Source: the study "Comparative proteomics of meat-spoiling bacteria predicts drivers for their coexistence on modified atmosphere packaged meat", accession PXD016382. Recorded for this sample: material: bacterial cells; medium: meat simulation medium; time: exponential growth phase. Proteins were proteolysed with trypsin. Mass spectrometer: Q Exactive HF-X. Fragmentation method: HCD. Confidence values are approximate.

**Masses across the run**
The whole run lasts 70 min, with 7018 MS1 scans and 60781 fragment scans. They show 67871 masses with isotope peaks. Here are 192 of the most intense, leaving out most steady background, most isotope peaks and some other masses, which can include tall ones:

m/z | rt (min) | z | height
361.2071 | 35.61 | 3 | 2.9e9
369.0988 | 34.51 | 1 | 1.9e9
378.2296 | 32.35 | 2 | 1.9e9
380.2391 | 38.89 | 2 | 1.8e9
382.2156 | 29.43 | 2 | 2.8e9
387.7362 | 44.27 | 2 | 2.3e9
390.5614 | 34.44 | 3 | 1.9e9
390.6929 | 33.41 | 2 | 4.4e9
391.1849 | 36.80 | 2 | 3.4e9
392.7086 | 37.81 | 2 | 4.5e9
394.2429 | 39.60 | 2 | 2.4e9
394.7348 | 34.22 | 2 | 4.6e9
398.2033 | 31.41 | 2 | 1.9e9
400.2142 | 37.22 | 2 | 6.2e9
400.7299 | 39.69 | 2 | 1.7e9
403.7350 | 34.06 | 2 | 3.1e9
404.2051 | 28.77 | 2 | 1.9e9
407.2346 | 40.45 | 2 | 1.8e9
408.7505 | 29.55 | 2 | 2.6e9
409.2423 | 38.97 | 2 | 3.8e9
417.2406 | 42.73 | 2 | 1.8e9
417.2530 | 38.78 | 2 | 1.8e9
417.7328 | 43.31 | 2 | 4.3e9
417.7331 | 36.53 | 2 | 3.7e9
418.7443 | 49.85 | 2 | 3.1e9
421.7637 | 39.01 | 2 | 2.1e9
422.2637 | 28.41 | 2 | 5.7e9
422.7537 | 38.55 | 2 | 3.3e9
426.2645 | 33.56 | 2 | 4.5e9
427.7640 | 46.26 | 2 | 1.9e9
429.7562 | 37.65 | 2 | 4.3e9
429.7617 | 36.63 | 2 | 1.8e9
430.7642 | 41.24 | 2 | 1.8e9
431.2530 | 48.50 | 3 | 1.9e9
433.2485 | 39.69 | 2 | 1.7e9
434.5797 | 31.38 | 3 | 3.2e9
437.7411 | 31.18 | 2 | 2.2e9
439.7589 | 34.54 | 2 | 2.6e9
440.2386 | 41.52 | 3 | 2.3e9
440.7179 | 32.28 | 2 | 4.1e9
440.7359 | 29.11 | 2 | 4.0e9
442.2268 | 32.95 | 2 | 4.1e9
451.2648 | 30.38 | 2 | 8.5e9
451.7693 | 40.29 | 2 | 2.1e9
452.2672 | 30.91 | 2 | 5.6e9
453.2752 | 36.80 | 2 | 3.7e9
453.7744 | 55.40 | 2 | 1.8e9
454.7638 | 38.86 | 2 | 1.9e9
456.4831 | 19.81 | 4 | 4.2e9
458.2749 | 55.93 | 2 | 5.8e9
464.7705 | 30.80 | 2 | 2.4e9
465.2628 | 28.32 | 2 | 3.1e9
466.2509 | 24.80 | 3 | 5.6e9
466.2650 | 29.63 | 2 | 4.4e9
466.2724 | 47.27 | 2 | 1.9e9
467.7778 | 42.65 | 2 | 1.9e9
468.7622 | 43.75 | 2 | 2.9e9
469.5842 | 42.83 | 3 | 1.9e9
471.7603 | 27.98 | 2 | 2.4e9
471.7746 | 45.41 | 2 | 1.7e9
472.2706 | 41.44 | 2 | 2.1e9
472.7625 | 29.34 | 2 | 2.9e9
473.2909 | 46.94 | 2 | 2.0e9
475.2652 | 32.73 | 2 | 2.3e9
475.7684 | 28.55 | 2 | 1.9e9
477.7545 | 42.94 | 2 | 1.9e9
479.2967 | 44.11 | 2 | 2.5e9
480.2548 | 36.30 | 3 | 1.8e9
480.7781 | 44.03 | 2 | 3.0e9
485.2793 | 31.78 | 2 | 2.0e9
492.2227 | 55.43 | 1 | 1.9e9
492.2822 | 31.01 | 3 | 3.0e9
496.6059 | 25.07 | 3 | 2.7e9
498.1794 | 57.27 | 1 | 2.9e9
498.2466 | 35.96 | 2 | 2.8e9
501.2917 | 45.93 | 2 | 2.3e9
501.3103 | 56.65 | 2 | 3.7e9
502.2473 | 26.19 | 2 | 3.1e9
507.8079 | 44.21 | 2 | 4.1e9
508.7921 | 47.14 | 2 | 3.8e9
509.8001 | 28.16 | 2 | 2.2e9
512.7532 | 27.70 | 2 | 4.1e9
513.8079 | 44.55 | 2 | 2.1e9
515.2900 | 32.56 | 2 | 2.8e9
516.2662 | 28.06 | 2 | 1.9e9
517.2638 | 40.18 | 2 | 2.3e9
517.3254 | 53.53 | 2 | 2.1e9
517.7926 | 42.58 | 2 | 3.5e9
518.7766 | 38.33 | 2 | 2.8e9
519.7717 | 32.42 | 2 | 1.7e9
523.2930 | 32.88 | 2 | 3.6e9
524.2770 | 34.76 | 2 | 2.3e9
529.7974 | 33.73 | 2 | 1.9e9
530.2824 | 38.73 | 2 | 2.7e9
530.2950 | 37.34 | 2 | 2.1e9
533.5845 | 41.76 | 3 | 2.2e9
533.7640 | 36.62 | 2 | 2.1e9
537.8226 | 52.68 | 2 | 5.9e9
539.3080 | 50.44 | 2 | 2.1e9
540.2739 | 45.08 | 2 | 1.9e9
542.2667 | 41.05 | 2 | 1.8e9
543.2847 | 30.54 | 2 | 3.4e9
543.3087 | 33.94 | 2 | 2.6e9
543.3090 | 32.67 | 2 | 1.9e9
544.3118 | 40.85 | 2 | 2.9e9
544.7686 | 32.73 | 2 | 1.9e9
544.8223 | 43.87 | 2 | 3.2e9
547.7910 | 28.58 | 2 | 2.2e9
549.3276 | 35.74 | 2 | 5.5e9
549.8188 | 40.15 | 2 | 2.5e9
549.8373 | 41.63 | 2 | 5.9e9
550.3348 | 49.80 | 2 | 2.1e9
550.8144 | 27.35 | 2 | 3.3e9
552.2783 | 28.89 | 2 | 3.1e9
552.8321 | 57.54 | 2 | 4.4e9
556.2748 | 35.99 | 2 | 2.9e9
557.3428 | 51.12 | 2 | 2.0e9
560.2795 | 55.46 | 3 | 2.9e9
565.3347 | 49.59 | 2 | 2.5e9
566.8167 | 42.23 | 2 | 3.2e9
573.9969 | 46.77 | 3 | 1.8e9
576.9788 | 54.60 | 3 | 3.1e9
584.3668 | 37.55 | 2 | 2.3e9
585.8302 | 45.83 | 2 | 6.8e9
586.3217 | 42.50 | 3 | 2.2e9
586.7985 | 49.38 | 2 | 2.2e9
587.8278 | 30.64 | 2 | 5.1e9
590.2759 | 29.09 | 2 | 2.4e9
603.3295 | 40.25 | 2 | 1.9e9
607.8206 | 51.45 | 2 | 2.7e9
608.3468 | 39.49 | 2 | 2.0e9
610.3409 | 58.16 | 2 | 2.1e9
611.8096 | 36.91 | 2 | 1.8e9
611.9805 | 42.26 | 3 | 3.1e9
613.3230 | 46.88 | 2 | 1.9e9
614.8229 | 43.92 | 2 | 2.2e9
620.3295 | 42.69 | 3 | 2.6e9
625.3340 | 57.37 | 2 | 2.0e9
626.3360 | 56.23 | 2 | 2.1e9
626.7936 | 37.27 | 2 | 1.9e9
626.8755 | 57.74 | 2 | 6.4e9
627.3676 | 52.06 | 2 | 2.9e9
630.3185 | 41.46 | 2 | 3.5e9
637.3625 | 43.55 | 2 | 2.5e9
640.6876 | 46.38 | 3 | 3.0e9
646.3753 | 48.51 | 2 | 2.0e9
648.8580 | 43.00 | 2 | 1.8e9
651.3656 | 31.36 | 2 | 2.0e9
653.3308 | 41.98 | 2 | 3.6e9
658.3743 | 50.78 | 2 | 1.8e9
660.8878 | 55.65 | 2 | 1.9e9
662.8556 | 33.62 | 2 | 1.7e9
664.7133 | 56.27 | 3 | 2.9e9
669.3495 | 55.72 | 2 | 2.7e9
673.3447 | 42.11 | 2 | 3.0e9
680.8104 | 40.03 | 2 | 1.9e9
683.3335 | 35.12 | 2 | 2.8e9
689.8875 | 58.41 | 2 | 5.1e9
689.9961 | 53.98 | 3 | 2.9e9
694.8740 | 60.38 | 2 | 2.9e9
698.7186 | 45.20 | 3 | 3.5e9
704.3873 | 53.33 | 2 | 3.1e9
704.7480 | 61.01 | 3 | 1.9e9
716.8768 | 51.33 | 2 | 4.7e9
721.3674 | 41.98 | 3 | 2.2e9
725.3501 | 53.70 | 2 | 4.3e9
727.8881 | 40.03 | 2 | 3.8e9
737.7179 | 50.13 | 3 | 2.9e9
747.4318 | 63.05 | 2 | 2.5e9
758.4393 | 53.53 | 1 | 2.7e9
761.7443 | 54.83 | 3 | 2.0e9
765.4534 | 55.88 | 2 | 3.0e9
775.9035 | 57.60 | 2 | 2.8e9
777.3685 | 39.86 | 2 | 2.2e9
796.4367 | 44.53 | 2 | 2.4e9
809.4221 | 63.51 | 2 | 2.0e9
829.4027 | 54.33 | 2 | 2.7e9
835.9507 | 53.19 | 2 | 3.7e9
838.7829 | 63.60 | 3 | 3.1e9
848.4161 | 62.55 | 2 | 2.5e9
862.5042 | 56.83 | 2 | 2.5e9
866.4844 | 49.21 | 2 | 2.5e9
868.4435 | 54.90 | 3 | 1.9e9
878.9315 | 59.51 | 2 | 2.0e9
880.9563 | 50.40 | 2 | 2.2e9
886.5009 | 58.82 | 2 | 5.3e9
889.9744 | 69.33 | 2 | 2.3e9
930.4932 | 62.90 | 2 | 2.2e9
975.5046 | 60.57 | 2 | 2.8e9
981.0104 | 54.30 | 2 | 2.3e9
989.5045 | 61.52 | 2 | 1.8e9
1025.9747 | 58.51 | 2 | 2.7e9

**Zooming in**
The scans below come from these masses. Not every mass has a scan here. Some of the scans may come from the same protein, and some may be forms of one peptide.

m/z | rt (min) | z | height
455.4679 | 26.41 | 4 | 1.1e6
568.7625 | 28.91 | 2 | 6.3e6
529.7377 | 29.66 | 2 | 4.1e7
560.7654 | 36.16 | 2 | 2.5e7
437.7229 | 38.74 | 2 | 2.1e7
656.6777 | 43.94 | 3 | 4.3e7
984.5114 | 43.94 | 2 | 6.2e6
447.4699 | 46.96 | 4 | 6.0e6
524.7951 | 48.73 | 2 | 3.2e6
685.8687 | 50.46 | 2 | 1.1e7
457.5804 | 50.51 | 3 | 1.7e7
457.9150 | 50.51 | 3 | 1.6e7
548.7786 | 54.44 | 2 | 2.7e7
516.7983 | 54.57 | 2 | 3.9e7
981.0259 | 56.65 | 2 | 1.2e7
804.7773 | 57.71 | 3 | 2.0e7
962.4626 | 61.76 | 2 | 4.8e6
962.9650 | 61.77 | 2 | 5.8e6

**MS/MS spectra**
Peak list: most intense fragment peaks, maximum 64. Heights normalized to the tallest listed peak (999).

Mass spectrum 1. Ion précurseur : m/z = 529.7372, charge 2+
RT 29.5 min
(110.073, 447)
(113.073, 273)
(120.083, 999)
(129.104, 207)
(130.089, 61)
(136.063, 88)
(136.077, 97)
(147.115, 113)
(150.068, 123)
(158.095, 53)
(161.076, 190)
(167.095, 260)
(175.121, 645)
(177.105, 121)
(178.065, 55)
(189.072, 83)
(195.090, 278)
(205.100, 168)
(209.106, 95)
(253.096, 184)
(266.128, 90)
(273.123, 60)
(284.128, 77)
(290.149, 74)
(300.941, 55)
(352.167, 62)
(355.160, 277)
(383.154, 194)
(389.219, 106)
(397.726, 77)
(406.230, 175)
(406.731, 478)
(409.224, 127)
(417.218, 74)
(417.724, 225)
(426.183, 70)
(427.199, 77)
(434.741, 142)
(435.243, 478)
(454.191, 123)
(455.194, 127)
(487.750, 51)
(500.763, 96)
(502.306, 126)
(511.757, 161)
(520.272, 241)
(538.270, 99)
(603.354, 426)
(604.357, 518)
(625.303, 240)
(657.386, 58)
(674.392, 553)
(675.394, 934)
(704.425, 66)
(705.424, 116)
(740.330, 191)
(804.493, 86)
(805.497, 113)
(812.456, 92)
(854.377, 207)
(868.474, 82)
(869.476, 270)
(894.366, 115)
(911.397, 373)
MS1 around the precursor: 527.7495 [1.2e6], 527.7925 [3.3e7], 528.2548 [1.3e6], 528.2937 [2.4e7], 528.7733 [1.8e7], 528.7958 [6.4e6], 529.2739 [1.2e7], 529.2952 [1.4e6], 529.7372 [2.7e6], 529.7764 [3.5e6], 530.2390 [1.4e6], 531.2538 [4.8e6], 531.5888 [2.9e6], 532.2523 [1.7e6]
Candidate sequences:
1) FGNDSEAYR (prob. 99%)
Source protein: Alpha-glucosidase (KIJ07_08160, A0ABS7V4R3)
Identified fragments: 120.08 is F immonium, 136.08 is Y immonium, 158.10 is y1-NH3+, 175.12 is y1+, 177.11 is a2+, 205.10 is b2+, 409.22 is y3+, 538.27 is y4+, 625.30 is y5+, 740.33 is y6+, 854.38 is y7+, 894.37 is y8-NH3+, 911.40 is y8+
Probable second peptide in the scan: GMGHATLVDR, charge 2, m/z 528.77; its peaks: 189.07 is b2+, 290.15 is y2+, 383.15 is b4+, 389.22 is y3+, 454.19 is b5+, 502.31 is y4+, 603.35 is y5+, 674.39 is y6+, 868.47 is y8+

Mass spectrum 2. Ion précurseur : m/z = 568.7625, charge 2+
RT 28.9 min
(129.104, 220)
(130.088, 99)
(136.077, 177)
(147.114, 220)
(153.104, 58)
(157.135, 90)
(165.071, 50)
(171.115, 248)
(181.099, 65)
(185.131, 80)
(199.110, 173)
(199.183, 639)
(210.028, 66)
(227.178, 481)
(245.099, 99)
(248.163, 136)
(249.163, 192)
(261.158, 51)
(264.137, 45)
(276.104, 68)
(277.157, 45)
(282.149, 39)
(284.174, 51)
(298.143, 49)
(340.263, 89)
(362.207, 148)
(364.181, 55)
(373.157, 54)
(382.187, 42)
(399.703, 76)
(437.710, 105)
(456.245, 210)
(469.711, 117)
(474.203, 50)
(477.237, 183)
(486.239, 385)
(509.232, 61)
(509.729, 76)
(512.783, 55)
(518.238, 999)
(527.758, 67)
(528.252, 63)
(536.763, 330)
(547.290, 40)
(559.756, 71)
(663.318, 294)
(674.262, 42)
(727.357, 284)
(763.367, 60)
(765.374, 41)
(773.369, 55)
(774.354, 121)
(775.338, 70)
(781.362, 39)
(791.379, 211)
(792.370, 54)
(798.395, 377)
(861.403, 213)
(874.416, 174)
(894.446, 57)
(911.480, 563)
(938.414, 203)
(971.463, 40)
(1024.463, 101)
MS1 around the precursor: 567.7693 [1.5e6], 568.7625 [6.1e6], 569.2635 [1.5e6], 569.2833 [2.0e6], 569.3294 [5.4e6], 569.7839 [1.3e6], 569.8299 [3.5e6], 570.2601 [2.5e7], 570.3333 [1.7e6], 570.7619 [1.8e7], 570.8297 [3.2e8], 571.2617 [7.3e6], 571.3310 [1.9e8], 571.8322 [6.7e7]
Candidate sequences:
1) TPM(+15.99)QWDNTK (prob. 99%)
Source protein: Alpha-glucosidase (KIJ07_08160, A0ABS7V4R3)
Identified fragments: 129.10 is y1-H2O+, 130.09 is y1-NH3+, 147.11 is y1+, 171.12 is a2+, 181.10 is b2-H2O+, 199.11 is b2+, 248.16 is y2+, 282.15 is b3-CH4SO+, 362.21 is y3+, 373.16 is int. PM(+15.99)Q, 437.71 is y7-CH4SO++, 469.71 is y7++, 474.20 is b4+, 477.24 is y4+, 486.24 is y8-CH4SO++, 509.23 is y8-H2O++, 509.73 is y8-NH3++, 518.24 is y8++, 536.76 is precursor-CH4SO++, 559.76 is precursor-H2O++, 663.32 is y5+, 773.37 is y6-H2O+, 774.35 is y6-NH3+, 791.38 is y6+, 874.42 is y7-CH4SO+, 938.41 is y7+, 971.46 is y8-CH4SO+

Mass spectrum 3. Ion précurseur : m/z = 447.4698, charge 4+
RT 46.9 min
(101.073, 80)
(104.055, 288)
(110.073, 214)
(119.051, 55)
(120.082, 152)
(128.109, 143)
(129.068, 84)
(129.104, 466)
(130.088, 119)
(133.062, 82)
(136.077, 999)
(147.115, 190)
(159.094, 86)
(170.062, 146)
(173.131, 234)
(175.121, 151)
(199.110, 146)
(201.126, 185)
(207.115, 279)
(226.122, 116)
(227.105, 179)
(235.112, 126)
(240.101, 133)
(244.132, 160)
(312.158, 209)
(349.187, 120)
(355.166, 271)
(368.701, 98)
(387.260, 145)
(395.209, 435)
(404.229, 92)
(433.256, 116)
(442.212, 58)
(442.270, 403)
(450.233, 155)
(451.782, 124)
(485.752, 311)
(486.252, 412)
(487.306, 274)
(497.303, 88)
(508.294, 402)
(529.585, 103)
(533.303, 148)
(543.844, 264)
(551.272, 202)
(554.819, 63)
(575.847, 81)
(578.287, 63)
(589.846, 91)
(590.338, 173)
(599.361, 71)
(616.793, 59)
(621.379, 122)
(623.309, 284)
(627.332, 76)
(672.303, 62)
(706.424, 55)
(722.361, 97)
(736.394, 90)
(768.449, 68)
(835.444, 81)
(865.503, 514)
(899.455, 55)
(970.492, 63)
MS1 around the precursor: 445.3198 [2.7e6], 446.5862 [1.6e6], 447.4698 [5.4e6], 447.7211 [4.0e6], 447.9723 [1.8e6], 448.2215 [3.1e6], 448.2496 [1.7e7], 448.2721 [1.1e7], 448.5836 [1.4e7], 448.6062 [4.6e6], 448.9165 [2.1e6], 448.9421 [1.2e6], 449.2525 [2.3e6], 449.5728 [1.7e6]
Candidate sequences:
1) VTPEQMMAYIHHSSR (prob. 99%)
Source protein: Alpha-glucosidase (KIJ07_08160, A0ABS7V4R3)
Identified fragments: 101.07 is Q immonium, 104.06 is M immonium, 110.07 is H immonium, 136.08 is Y immonium, 173.13 is a2+, 175.12 is y1+, 201.13 is b2+, 235.11 is y4-NH3++, 312.16 is y5++, 349.19 is y3+, 355.17 is int. PEQ, 368.70 is y6++, 450.23 is y7++, 485.75 is y8++, 486.25 is y4+, 529.59 is y13+++, 551.27 is y9++, 616.79 is y10++, 623.31 is y5+, 736.39 is y6+, 899.46 is y7+, 970.49 is y8+
Probable second peptide in the scan: YADKPFLLGYR, charge 3, m/z 448.25; its peaks: 395.21 is y3+, 508.29 is y4+, 621.38 is y5+, 722.36 is b6+, 768.45 is y6+, 835.44 is b7+, 865.50 is y7+

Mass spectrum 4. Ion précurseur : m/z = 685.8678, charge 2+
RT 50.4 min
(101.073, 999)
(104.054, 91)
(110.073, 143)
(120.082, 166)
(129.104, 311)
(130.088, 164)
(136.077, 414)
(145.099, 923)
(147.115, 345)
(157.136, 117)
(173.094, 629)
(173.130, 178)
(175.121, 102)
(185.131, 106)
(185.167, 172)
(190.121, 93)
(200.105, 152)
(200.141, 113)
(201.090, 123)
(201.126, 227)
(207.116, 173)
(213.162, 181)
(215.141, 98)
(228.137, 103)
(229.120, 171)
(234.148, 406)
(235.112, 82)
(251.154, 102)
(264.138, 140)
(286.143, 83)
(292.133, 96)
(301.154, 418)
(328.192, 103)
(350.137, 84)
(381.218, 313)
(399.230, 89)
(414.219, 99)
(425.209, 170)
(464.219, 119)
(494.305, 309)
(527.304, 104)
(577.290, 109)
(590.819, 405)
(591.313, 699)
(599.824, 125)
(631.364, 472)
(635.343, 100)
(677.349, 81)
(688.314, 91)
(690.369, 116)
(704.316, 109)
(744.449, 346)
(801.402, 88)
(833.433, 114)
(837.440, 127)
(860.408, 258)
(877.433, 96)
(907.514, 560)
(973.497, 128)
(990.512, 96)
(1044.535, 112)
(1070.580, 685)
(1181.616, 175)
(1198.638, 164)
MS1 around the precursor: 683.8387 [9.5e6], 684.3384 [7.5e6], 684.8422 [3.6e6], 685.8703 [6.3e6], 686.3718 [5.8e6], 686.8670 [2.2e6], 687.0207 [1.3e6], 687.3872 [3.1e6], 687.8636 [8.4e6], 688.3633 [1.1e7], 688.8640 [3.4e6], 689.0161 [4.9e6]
Candidate sequences:
1) TAQYYLHLFSK (prob. 99%)
Source protein: Alpha-glucosidase (KIJ07_08160, A0ABS7V4R3)
Identified fragments: 101.07 is Q immonium, 110.07 is H immonium, 120.08 is F immonium, 129.10 is y1-H2O+, 130.09 is y1-NH3+, 136.08 is Y immonium, 145.10 is a2+, 147.12 is y1+, 173.09 is b2+, 200.11 is int. AQ, 207.12 is int. FS-CO, 234.15 is y2+, 235.11 is int. FS, 251.15 is int. LH, 264.14 is int. QY-CO, 292.13 is int. QY, 301.15 is b3+, 381.22 is y3+, 414.22 is int. YLH, 464.22 is b4+, 494.31 is y4+, 527.30 is int. YLHL, 590.82 is y9-H2O++, 591.31 is y9-NH3++, 599.82 is y9++, 631.36 is y5+, 635.34 is y10++, 677.35 is precursor-NH3++, 744.45 is y6+, 860.41 is b7-NH3+, 877.43 is b7+, 907.51 is y7+, 973.50 is b8-NH3+, 990.51 is b8+, 1070.58 is y8+, 1181.62 is y9-NH3+, 1198.64 is y9+

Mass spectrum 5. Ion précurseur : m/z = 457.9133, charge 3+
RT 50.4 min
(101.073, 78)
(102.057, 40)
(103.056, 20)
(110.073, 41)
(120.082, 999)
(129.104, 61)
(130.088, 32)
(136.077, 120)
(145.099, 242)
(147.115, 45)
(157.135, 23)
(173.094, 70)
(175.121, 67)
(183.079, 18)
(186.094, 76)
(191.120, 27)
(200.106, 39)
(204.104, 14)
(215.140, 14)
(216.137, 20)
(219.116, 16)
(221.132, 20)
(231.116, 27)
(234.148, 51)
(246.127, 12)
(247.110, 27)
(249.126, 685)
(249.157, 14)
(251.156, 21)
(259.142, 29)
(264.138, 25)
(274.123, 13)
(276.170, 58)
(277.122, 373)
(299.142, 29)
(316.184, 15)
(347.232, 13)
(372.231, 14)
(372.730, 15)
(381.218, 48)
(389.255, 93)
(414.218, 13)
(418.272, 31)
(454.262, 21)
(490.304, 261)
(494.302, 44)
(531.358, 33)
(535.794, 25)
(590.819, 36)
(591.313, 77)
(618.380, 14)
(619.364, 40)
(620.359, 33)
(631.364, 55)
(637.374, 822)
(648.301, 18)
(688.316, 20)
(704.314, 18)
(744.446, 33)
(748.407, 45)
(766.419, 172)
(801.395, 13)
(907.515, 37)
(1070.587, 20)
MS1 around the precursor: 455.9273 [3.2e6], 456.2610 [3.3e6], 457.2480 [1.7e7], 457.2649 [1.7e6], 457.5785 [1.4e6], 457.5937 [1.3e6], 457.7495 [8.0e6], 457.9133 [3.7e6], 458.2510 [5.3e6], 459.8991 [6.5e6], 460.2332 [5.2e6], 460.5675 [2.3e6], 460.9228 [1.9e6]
Candidate sequences:
1) TAQYYLHLFSK as its M+1 isotope (prob. 98%)
Source protein: Alpha-glucosidase (KIJ07_08160, A0ABS7V4R3)
Identified fragments: 101.07 is Q immonium, 110.07 is H immonium, 120.08 is F immonium, 129.10 is y1-H2O+, 130.09 is y1-NH3+, 136.08 is Y immonium, 145.10 is a2+, 147.12 is y1+, 173.09 is b2+, 216.14 is y2-H2O+, 234.15 is y2+, 316.18 is y5++, 372.73 is y6++, 381.22 is y3+, 414.22 is int. YLH, 454.26 is y7++, 494.30 is y4+, 535.79 is y8++, 590.82 is y9-H2O++, 591.31 is y9-NH3++, 631.36 is y5+, 744.45 is y6+, 907.52 is y7+, 1070.59 is y8+

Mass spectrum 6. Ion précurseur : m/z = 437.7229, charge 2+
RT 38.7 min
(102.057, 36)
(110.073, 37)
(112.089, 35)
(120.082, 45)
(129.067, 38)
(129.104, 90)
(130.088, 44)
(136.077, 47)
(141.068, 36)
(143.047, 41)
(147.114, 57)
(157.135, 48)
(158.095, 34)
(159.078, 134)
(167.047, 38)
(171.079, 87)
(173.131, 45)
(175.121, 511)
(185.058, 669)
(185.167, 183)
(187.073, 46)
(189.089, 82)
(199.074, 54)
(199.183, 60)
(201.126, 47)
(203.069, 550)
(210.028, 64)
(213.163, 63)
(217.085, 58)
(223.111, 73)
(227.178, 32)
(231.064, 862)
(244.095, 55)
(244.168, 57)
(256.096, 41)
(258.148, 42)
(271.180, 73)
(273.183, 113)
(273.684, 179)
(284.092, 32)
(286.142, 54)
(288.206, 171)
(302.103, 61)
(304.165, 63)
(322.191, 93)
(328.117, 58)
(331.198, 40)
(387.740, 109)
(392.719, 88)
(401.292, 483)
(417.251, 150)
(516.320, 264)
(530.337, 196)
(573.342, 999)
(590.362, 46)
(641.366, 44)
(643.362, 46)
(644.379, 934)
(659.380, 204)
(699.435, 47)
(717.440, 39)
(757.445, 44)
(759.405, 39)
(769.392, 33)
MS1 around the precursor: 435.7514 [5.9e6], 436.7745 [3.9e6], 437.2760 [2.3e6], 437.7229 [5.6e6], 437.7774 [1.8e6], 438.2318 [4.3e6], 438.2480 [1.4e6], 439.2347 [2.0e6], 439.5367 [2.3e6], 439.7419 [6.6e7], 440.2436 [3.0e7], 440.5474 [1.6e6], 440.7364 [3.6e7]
Candidate sequences:
1) DDAGDILR (prob. 99%)
Source protein: Alpha-glucosidase (KIJ07_08160, A0ABS7V4R3)
Identified fragments: 112.09 is R-NH3 immonium, 129.07 is int. AG, 158.10 is y1-NH3+, 159.08 is int. DA-CO, 175.12 is y1+, 187.07 is int. DA, 199.18 is int. IL-CO, 203.07 is a2+, 227.18 is int. IL, 231.06 is b2+, 244.10 is int. DAG, 271.18 is y2-NH3+, 284.09 is b3-H2O+, 286.14 is int. GDI, 288.21 is y2+, 302.10 is b3+, 401.29 is y3+, 516.32 is y4+, 573.34 is y5+, 644.38 is y6+, 759.41 is y7+

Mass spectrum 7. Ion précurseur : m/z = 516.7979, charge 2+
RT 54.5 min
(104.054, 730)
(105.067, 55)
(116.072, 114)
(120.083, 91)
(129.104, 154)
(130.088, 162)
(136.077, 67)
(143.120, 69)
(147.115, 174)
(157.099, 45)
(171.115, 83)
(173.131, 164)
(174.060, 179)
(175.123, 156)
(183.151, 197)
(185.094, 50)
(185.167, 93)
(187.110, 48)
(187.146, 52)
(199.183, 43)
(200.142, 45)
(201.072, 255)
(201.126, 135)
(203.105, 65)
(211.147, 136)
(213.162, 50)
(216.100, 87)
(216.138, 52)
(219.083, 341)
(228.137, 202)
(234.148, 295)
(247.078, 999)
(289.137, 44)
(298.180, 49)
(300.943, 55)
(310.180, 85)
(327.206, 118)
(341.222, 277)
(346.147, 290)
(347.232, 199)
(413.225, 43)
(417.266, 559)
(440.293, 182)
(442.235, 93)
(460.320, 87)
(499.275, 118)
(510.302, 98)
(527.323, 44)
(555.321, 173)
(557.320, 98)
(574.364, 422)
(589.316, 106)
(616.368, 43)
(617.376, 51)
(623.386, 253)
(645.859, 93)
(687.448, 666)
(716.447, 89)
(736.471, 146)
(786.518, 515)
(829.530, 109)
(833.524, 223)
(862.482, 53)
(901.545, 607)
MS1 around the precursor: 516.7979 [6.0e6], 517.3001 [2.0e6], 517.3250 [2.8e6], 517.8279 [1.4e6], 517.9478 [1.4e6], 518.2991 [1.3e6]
Candidate sequences:
1) MDVINLISK (prob. 99%)
Source protein: Alpha-glucosidase (KIJ07_08160, A0ABS7V4R3)
Identified fragments: 104.05 is M immonium, 129.10 is y1-H2O+, 130.09 is y1-NH3+, 147.12 is y1+, 185.17 is int. VI-CO, 200.14 is int. IN-CO, 213.16 is int. VI, 216.14 is y2-H2O+, 219.08 is a2+, 228.14 is int. IN, 234.15 is y2+, 247.08 is b2+, 327.21 is int. VIN, 341.22 is int. INL, 346.15 is b3+, 347.23 is y3+, 440.29 is int. VINL, 442.24 is int. DVIN, 460.32 is y4+, 574.36 is y5+, 687.45 is y6+, 786.52 is y7+, 901.55 is y8+
Probable second peptide in the scan: LSPLLSIYK, charge 2, m/z 517.33; its peaks: 201.13 is b2+, 298.18 is b3+, 310.18 is y2+, 510.30 is y4+, 623.39 is y5+, 736.47 is y6+, 833.52 is y7+

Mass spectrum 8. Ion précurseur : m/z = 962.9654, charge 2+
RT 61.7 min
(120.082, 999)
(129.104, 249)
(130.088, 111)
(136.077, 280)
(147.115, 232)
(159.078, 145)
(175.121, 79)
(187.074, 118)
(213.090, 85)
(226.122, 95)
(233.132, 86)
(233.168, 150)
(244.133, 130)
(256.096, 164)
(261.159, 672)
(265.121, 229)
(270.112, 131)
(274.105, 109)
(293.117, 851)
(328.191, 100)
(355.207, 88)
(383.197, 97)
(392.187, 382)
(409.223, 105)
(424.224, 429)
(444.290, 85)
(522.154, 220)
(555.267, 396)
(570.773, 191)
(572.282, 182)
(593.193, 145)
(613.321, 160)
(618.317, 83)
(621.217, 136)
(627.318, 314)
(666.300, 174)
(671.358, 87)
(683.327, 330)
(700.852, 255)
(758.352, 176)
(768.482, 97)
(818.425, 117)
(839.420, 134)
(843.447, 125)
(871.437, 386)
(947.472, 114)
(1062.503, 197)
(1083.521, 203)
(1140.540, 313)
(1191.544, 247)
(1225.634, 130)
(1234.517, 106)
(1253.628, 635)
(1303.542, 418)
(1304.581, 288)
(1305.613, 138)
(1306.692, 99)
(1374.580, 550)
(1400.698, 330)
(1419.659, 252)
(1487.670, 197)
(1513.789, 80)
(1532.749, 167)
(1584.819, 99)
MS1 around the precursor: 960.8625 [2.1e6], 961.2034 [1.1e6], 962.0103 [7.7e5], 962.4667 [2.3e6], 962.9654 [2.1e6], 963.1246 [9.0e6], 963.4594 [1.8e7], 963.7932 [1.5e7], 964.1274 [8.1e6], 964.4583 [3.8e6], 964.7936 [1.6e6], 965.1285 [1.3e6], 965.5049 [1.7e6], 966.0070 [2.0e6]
Candidate sequences:
1) YEVLDLEDEFVYAYR as its M+1 isotope (prob. 99%)
Source protein: Alpha-glucosidase (KIJ07_08160, A0ABS7V4R3)
Identified fragments: 120.08 is F immonium, 136.08 is Y immonium, 175.12 is y1+, 265.12 is a2+, 293.12 is b2+, 328.19 is int. VLD, 392.19 is b3+, 409.22 is y3+, 555.27 is y4-NH3+, 572.28 is y4+, 671.36 is y5+, 818.43 is y6+, 947.47 is y7+, 1062.50 is y8+, 1191.54 is y9+, 1419.66 is y11+, 1532.75 is y12+

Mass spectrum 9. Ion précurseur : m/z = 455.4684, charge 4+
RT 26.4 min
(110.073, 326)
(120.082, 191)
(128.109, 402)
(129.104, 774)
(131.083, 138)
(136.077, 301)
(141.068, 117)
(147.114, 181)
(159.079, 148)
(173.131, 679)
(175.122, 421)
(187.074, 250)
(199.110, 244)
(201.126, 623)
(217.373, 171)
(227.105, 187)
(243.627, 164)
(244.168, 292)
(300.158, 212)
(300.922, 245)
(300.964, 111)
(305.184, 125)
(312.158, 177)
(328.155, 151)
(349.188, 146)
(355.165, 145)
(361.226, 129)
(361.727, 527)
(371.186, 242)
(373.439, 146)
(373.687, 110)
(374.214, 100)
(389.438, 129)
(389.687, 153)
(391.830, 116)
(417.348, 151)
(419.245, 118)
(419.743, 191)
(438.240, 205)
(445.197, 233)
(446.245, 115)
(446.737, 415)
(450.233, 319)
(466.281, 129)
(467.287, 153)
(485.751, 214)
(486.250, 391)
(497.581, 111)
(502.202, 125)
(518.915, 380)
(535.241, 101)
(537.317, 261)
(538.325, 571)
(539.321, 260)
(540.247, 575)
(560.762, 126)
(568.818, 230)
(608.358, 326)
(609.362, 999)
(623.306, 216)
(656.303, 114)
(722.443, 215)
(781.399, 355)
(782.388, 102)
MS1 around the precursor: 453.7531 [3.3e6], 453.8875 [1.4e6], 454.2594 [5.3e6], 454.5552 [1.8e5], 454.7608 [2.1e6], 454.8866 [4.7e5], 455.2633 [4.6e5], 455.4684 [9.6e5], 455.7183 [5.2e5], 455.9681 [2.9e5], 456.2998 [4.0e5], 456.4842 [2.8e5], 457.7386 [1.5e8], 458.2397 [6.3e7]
Relative to scan 3, the neutral mass is about 31.99 Da heavier. Shared peaks include scan 3's b2+, y1+, y3+, y4+, y5+, y5++, y7++ and y8++. Shifted by that mass, divided by the ion's charge: that scan's y13+++ to 540.25.
Candidate sequences:
1) VTPEQM(+15.99)M(+15.99)AYIHHSSR (prob. 99%)
Source protein: Alpha-glucosidase (KIJ07_08160, A0ABS7V4R3)
Identified fragments: 110.07 is H immonium, 136.08 is Y immonium, 173.13 is a2+, 175.12 is y1+, 201.13 is b2+, 243.63 is y4++, 312.16 is y5++, 328.16 is int. TPE, 349.19 is y3+, 355.17 is int. PEQ, 450.23 is y7++, 485.75 is y8++, 486.25 is y4+, 502.20 is int. PEQM(+15.99), 540.25 is y13+++, 623.31 is y5+

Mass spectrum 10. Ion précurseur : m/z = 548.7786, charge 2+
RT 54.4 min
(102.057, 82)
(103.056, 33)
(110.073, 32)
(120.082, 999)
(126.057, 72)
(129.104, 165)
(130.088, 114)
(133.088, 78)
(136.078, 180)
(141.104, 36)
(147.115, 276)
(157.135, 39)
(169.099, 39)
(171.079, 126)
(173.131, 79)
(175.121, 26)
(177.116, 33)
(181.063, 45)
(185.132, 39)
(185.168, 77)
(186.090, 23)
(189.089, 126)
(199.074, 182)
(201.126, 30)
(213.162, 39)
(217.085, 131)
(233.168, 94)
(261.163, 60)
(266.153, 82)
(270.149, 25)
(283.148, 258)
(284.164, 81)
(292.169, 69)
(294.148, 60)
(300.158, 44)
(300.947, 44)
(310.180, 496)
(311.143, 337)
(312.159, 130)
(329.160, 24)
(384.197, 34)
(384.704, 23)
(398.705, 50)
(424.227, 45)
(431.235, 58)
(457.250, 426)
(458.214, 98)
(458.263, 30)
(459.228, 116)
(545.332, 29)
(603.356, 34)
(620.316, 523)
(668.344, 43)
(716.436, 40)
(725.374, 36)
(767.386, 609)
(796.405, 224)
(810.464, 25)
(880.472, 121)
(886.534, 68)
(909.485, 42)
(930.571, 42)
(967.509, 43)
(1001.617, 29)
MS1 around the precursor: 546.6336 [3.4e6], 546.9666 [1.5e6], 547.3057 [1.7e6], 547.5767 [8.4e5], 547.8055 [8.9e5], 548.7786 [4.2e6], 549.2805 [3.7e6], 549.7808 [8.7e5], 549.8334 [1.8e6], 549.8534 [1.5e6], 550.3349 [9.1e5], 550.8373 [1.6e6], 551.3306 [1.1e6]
Candidate sequences:
1) ESIFYFYK (prob. 99%)
Source protein: Alpha-glucosidase (KIJ07_08160, A0ABS7V4R3)
Identified fragments: 102.06 is a1+, 120.08 is F immonium, 129.10 is y1-H2O+, 130.09 is y1-NH3+, 136.08 is Y immonium, 147.12 is y1+, 173.13 is int. SI-CO, 189.09 is a2+, 199.07 is b2-H2O+, 201.13 is int. SI, 217.09 is b2+, 233.17 is int. IF-CO, 261.16 is int. IF, 283.15 is int. FY-CO, 292.17 is y2-H2O+, 310.18 is y2+, 311.14 is int. FY, 312.16 is b3-H2O+, 384.20 is y5++, 424.23 is int. IFY, 457.25 is y3+, 458.21 is int. FYF, 459.23 is b4-H2O+, 620.32 is y4+, 767.39 is y5+, 880.47 is y6+, 967.51 is y7+

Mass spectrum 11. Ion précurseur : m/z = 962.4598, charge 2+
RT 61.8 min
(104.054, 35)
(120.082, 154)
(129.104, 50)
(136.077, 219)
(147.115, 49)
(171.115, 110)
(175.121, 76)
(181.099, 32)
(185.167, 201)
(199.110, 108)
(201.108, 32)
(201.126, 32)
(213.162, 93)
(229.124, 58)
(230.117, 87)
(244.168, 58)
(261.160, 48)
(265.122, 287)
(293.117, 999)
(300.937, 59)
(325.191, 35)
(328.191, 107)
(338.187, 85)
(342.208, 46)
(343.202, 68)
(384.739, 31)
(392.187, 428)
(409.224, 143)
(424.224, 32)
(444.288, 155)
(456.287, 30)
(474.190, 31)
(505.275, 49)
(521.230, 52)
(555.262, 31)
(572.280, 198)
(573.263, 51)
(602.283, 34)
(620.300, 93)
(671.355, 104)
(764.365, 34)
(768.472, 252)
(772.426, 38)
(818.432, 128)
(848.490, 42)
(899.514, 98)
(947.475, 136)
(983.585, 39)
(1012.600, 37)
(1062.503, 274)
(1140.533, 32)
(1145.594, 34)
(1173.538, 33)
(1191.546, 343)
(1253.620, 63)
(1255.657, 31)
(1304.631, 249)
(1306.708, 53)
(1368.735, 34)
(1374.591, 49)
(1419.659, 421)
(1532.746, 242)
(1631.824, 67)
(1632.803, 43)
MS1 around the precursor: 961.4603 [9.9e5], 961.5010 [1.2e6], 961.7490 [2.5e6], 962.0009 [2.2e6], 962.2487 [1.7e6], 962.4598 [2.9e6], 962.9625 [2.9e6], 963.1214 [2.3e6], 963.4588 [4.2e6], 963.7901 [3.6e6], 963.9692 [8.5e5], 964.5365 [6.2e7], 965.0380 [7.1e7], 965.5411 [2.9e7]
Candidate sequences:
1) YEVLDLEDEFVYAYR (prob. 90%)
Source protein: Alpha-glucosidase (KIJ07_08160, A0ABS7V4R3)
Identified fragments: 120.08 is F immonium, 136.08 is Y immonium, 175.12 is y1+, 185.17 is int. VL-CO, 213.16 is int. VL, 265.12 is a2+, 293.12 is b2+, 328.19 is int. VLD, 338.19 is y2+, 342.21 is int. EVL, 392.19 is b3+, 409.22 is y3+, 505.28 is b4+, 555.26 is y4-NH3+, 620.30 is b5+, 671.36 is y5+, 818.43 is y6+, 947.48 is y7+, 1062.50 is y8+, 1173.54 is y9-H2O+, 1191.55 is y9+, 1304.63 is y10+, 1419.66 is y11+, 1532.75 is y12+, 1631.82 is y13+

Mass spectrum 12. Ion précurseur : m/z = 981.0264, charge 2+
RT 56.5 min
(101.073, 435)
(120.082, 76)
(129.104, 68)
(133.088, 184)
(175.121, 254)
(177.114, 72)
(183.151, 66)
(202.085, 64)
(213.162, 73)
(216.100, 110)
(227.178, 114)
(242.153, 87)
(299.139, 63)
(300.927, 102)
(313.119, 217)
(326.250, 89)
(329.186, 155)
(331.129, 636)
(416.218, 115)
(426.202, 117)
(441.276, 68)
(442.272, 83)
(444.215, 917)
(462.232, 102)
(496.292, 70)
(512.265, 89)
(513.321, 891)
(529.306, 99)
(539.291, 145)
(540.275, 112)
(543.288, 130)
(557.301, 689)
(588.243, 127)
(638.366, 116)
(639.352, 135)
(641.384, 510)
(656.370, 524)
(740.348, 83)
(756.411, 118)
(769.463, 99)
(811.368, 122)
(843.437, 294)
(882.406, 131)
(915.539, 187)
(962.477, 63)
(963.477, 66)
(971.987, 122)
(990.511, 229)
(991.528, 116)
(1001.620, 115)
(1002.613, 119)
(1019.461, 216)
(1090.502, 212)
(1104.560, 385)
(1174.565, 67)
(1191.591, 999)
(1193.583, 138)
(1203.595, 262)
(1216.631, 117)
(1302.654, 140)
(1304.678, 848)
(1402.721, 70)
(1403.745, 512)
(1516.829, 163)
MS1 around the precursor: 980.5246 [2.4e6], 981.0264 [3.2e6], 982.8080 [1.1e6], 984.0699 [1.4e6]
Candidate sequences:
1) DSQLLVISNFSDQPQIR as its M+1 isotope (prob. 99%)
Source protein: Alpha-glucosidase (KIJ07_08160, A0ABS7V4R3)
Identified fragments: 101.07 is Q immonium, 120.08 is F immonium, 175.12 is y1+, 202.09 is int. SN, 213.16 is int. LV, 216.10 is int. SQ, 227.18 is int. LL, 242.15 is int. QL, 313.12 is b3-H2O+, 326.25 is int. LLV, 329.19 is int. SQL, 331.13 is b3+, 416.22 is a4+, 426.20 is b4-H2O+, 442.27 is int. SQLL, 444.22 is b4+, 496.29 is y4-NH3+, 513.32 is y4+, 529.31 is a5+, 539.29 is b5-H2O+, 540.28 is b5-NH3+, 557.30 is b5+, 641.38 is y5+, 656.37 is b6+, 756.41 is y6+, 769.46 is b7+, 843.44 is y7+, 990.51 is y8+, 1104.56 is y9+, 1174.57 is y10-NH3+, 1191.59 is y10+, 1304.68 is y11+, 1403.75 is y12+, 1516.83 is y13+

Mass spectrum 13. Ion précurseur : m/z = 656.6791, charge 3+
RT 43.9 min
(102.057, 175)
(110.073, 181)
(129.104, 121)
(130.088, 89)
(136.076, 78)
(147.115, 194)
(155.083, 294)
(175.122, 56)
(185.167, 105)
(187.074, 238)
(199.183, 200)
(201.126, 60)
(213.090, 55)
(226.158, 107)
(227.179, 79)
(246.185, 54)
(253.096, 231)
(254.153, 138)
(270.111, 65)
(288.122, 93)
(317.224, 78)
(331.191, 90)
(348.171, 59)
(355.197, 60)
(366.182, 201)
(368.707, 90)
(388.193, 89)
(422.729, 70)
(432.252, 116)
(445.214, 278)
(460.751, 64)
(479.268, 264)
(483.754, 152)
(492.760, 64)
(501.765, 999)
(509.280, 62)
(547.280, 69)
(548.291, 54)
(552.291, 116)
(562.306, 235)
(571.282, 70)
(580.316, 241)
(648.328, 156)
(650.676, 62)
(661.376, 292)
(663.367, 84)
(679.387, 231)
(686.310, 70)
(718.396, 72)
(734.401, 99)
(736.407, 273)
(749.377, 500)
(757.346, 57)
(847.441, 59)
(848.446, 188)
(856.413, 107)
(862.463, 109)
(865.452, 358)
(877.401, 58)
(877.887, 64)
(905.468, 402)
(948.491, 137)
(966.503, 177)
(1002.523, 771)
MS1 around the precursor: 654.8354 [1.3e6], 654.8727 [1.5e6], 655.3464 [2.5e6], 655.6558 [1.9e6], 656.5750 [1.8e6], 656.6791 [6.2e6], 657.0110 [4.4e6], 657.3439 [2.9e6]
Candidate sequences:
1) HDIITVGETPGVTTDDAVK (prob. 99%)
Source protein: Alpha-glucosidase (KIJ07_08160, A0ABS7V4R3)
Identified fragments: 102.06 is E immonium, 110.07 is H immonium, 129.10 is y1-H2O+, 130.09 is y1-NH3+, 147.12 is y1+, 155.08 is int. PG, 187.07 is int. GE, 199.18 is int. II-CO, 201.13 is int. TV, 227.18 is int. II, 246.19 is y2+, 253.10 is b2+, 254.15 is int. PGV, 270.11 is int. GET-H2O, 288.12 is int. GET, 317.22 is y3+, 331.19 is b6-H2O++, 348.17 is b3-H2O+, 366.18 is b3+, 368.71 is b7++, 432.25 is y4+, 479.27 is b4+, 483.75 is b9++, 492.76 is y10-H2O++, 501.77 is y10++, 547.28 is y5+, 552.29 is y11++, 562.31 is b5-H2O+, 571.28 is int. PGVTTD, 580.32 is b5+, 648.33 is y6+, 650.68 is precursor-H2O+++, 661.38 is b6-H2O+, 679.39 is b6+, 718.40 is b7-H2O+, 736.41 is b7+, 749.38 is y7+, 847.44 is b8-H2O+, 848.45 is y8+, 865.45 is b8+, 905.47 is y9+, 948.49 is b9-H2O+, 966.50 is b9+, 1002.52 is y10+

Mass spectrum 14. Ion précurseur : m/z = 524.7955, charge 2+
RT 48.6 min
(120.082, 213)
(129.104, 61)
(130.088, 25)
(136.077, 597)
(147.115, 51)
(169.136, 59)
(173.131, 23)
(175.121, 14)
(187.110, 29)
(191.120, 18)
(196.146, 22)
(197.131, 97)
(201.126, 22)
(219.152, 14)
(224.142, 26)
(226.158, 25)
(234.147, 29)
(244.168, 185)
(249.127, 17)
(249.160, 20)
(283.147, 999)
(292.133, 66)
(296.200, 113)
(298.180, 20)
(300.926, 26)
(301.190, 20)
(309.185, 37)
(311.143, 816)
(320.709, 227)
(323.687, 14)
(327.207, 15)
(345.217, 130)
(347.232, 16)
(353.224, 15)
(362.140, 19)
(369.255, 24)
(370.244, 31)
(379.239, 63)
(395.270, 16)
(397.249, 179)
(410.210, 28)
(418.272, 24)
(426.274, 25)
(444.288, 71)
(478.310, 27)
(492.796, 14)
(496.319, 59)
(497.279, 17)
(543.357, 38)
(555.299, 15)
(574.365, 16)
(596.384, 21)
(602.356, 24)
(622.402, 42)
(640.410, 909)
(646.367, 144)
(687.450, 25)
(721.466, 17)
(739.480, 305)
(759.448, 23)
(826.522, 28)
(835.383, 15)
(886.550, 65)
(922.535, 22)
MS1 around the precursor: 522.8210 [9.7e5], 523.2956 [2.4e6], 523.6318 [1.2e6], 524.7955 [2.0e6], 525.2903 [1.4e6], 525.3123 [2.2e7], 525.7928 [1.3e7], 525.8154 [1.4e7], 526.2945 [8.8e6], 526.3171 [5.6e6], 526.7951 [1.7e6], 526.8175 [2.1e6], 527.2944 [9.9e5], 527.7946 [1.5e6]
Relative to scan 7, this peptide measures about 16.00 Da heavier. The peaks in common include scan 7's y1+, y2+, y3+, y5+ and y6+. Moved by the same mass: scan 7's b3+ to 362.14.
Candidate sequences:
1) M(+15.99)DVINLISK (prob. 90%)
Source protein: Alpha-glucosidase (KIJ07_08160, A0ABS7V4R3)
Identified fragments: 129.10 is y1-H2O+, 130.09 is y1-NH3+, 147.12 is y1+, 234.15 is y2+, 347.23 is y3+, 362.14 is b3+, 492.80 is precursor-CH4SO++, 574.37 is y5+, 687.45 is y6+
Probable second peptide in the scan: YFVPVVTPK, charge 2, m/z 525.31; its peaks: 244.17 is y2+, 311.14 is b2+, 345.22 is y3+, 410.21 is b3+, 444.29 is y4+, 543.36 is y5+, 640.41 is y6+, 739.48 is y7+, 886.55 is y8+

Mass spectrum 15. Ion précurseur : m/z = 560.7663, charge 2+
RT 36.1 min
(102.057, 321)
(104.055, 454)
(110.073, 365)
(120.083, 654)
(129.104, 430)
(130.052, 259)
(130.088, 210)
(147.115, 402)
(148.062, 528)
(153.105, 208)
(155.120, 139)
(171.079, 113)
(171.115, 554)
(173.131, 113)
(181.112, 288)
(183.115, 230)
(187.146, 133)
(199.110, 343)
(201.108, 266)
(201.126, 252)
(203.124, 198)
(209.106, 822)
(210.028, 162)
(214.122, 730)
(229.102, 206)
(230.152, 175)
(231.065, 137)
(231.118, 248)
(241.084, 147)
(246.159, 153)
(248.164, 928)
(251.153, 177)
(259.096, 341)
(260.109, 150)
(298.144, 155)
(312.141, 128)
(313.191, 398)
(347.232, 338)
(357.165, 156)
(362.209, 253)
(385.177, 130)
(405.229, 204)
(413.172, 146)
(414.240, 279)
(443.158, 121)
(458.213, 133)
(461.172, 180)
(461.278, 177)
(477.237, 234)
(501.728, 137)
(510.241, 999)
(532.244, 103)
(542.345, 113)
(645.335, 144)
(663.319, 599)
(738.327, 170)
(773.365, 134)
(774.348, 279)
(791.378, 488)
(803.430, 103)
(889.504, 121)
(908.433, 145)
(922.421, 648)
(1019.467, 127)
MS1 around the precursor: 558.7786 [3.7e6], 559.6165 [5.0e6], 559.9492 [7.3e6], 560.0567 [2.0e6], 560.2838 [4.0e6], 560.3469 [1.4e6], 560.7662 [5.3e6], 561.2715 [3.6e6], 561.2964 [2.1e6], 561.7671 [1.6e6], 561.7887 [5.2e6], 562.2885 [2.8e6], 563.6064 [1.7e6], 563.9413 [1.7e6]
Relative to scan 2, this peptide measures about 15.99 Da lighter. The peaks in common include that scan's b2+, y1+, y2+, y3+, y4+, y5+ and y6+. Shifted by that mass, divided by the ion's charge: that scan's b4+ to 458.21, y7+ to 922.42, y8++ to 510.24.
Candidate sequences:
1) TPMQWDNTK (prob. 99%)
Source protein: Alpha-glucosidase (KIJ07_08160, A0ABS7V4R3)
Identified fragments: 104.06 is M immonium, 129.10 is y1-H2O+, 130.09 is y1-NH3+, 147.12 is y1+, 171.12 is a2+, 199.11 is b2+, 230.15 is y2-H2O+, 248.16 is y2+, 312.14 is b3-H2O+, 357.17 is int. PMQ, 362.21 is y3+, 458.21 is b4+, 477.24 is y4+, 501.73 is y8-NH3++, 510.24 is y8++, 663.32 is y5+, 773.37 is y6-H2O+, 774.35 is y6-NH3+, 791.38 is y6+, 922.42 is y7+, 1019.47 is y8+

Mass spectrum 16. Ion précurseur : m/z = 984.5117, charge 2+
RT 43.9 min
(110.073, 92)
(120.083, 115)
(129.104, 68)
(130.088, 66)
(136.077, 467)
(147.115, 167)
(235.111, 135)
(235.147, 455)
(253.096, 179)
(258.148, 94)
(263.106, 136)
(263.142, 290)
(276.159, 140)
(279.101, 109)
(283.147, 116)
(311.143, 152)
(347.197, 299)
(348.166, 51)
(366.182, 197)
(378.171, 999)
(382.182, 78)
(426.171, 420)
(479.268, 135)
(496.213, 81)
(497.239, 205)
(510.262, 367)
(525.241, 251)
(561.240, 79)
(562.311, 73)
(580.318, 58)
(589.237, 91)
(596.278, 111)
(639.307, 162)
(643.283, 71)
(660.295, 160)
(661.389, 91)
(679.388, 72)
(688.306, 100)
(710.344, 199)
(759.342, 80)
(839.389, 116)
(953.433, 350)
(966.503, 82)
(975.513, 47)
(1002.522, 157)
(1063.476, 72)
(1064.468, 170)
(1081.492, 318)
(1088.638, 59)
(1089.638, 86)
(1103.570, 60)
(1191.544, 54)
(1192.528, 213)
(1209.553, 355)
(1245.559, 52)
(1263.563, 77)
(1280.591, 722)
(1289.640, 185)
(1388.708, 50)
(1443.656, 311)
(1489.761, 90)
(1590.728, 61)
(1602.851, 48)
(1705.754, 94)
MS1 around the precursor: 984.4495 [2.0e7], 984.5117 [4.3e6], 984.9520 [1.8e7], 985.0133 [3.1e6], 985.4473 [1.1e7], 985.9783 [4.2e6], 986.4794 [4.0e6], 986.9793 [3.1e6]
Same neutral mass as scan 13, at another charge and at about the same time. Shared peaks include that scan's b2+, b3+, b4+, b5+, b6+, b9+, y1+ and y10+.
Candidate sequences:
1) HDIITVGETPGVTTDDAVK (prob. 90%)
Source protein: Alpha-glucosidase (KIJ07_08160, A0ABS7V4R3)
Identified fragments: 110.07 is H immonium, 129.10 is y1-H2O+, 130.09 is y1-NH3+, 147.12 is y1+, 253.10 is b2+, 366.18 is b3+, 479.27 is b4+, 562.31 is b5-H2O+, 580.32 is b5+, 679.39 is b6+, 966.50 is b9+, 975.51 is precursor-H2O++, 1002.52 is y10+, 1103.57 is y11+, 1289.64 is y13+, 1388.71 is y14+, 1489.76 is y15+, 1602.85 is y16+
Probable second peptide in the scan: VYDFYAQQNEAEYAEK, charge 2, m/z 984.45; its peaks: 263.14 is b2+, 276.16 is y2+, 347.20 is y3+, 378.17 is b3+, 510.26 is y4+, 525.24 is b4+, 639.31 is y5+, 688.31 is b5+, 710.34 is y6+, 759.34 is b6+, 839.39 is y7+, 953.43 is y8+, 1081.49 is y9+, 1209.55 is y10+, 1280.59 is y11+, 1443.66 is y12+, 1590.73 is y13+, 1705.75 is y14+

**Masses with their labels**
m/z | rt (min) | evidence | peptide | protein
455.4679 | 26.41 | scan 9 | VTPEQM(+15.99)M(+15.99)AYIHHSSR | Alpha-glucosidase (A0ABS7V4R3)
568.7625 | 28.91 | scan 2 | TPM(+15.99)QWDNTK | Alpha-glucosidase (A0ABS7V4R3)
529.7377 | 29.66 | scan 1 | FGNDSEAYR | Alpha-glucosidase (A0ABS7V4R3)
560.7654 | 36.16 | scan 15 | TPMQWDNTK | Alpha-glucosidase (A0ABS7V4R3)
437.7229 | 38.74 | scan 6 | DDAGDILR | Alpha-glucosidase (A0ABS7V4R3)
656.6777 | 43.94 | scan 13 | HDIITVGETPGVTTDDAVK | Alpha-glucosidase (A0ABS7V4R3)
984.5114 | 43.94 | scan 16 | HDIITVGETPGVTTDDAVK | Alpha-glucosidase (A0ABS7V4R3)
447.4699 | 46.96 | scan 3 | VTPEQMMAYIHHSSR | Alpha-glucosidase (A0ABS7V4R3)
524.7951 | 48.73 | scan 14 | M(+15.99)DVINLISK | Alpha-glucosidase (A0ABS7V4R3)
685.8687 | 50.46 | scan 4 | TAQYYLHLFSK | Alpha-glucosidase (A0ABS7V4R3)
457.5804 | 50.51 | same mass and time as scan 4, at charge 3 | TAQYYLHLFSK | Alpha-glucosidase (A0ABS7V4R3)
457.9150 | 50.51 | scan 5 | TAQYYLHLFSK as its M+1 isotope | Alpha-glucosidase (A0ABS7V4R3)
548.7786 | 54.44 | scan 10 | ESIFYFYK | Alpha-glucosidase (A0ABS7V4R3)
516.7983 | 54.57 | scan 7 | MDVINLISK | Alpha-glucosidase (A0ABS7V4R3)
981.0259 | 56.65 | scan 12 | DSQLLVISNFSDQPQIR as its M+1 isotope | Alpha-glucosidase (A0ABS7V4R3)
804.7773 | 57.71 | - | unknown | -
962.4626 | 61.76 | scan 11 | YEVLDLEDEFVYAYR | Alpha-glucosidase (A0ABS7V4R3)
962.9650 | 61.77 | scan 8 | YEVLDLEDEFVYAYR as its M+1 isotope | Alpha-glucosidase (A0ABS7V4R3)

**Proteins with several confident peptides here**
- Scans 1, 2, 3, 4, 5, 6, 7, 8, 9, 10, 11, 12, 13, 14, 15 and 16: 10 peptides of Alpha-glucosidase (KIJ07_08160, A0ABS7V4R3). These scans cover residues 156-166, 199-207, 250-268, 341-349, 407-421, 426-434, 464-471, 488-502, 507-523 and 540-547 of its 558 residues.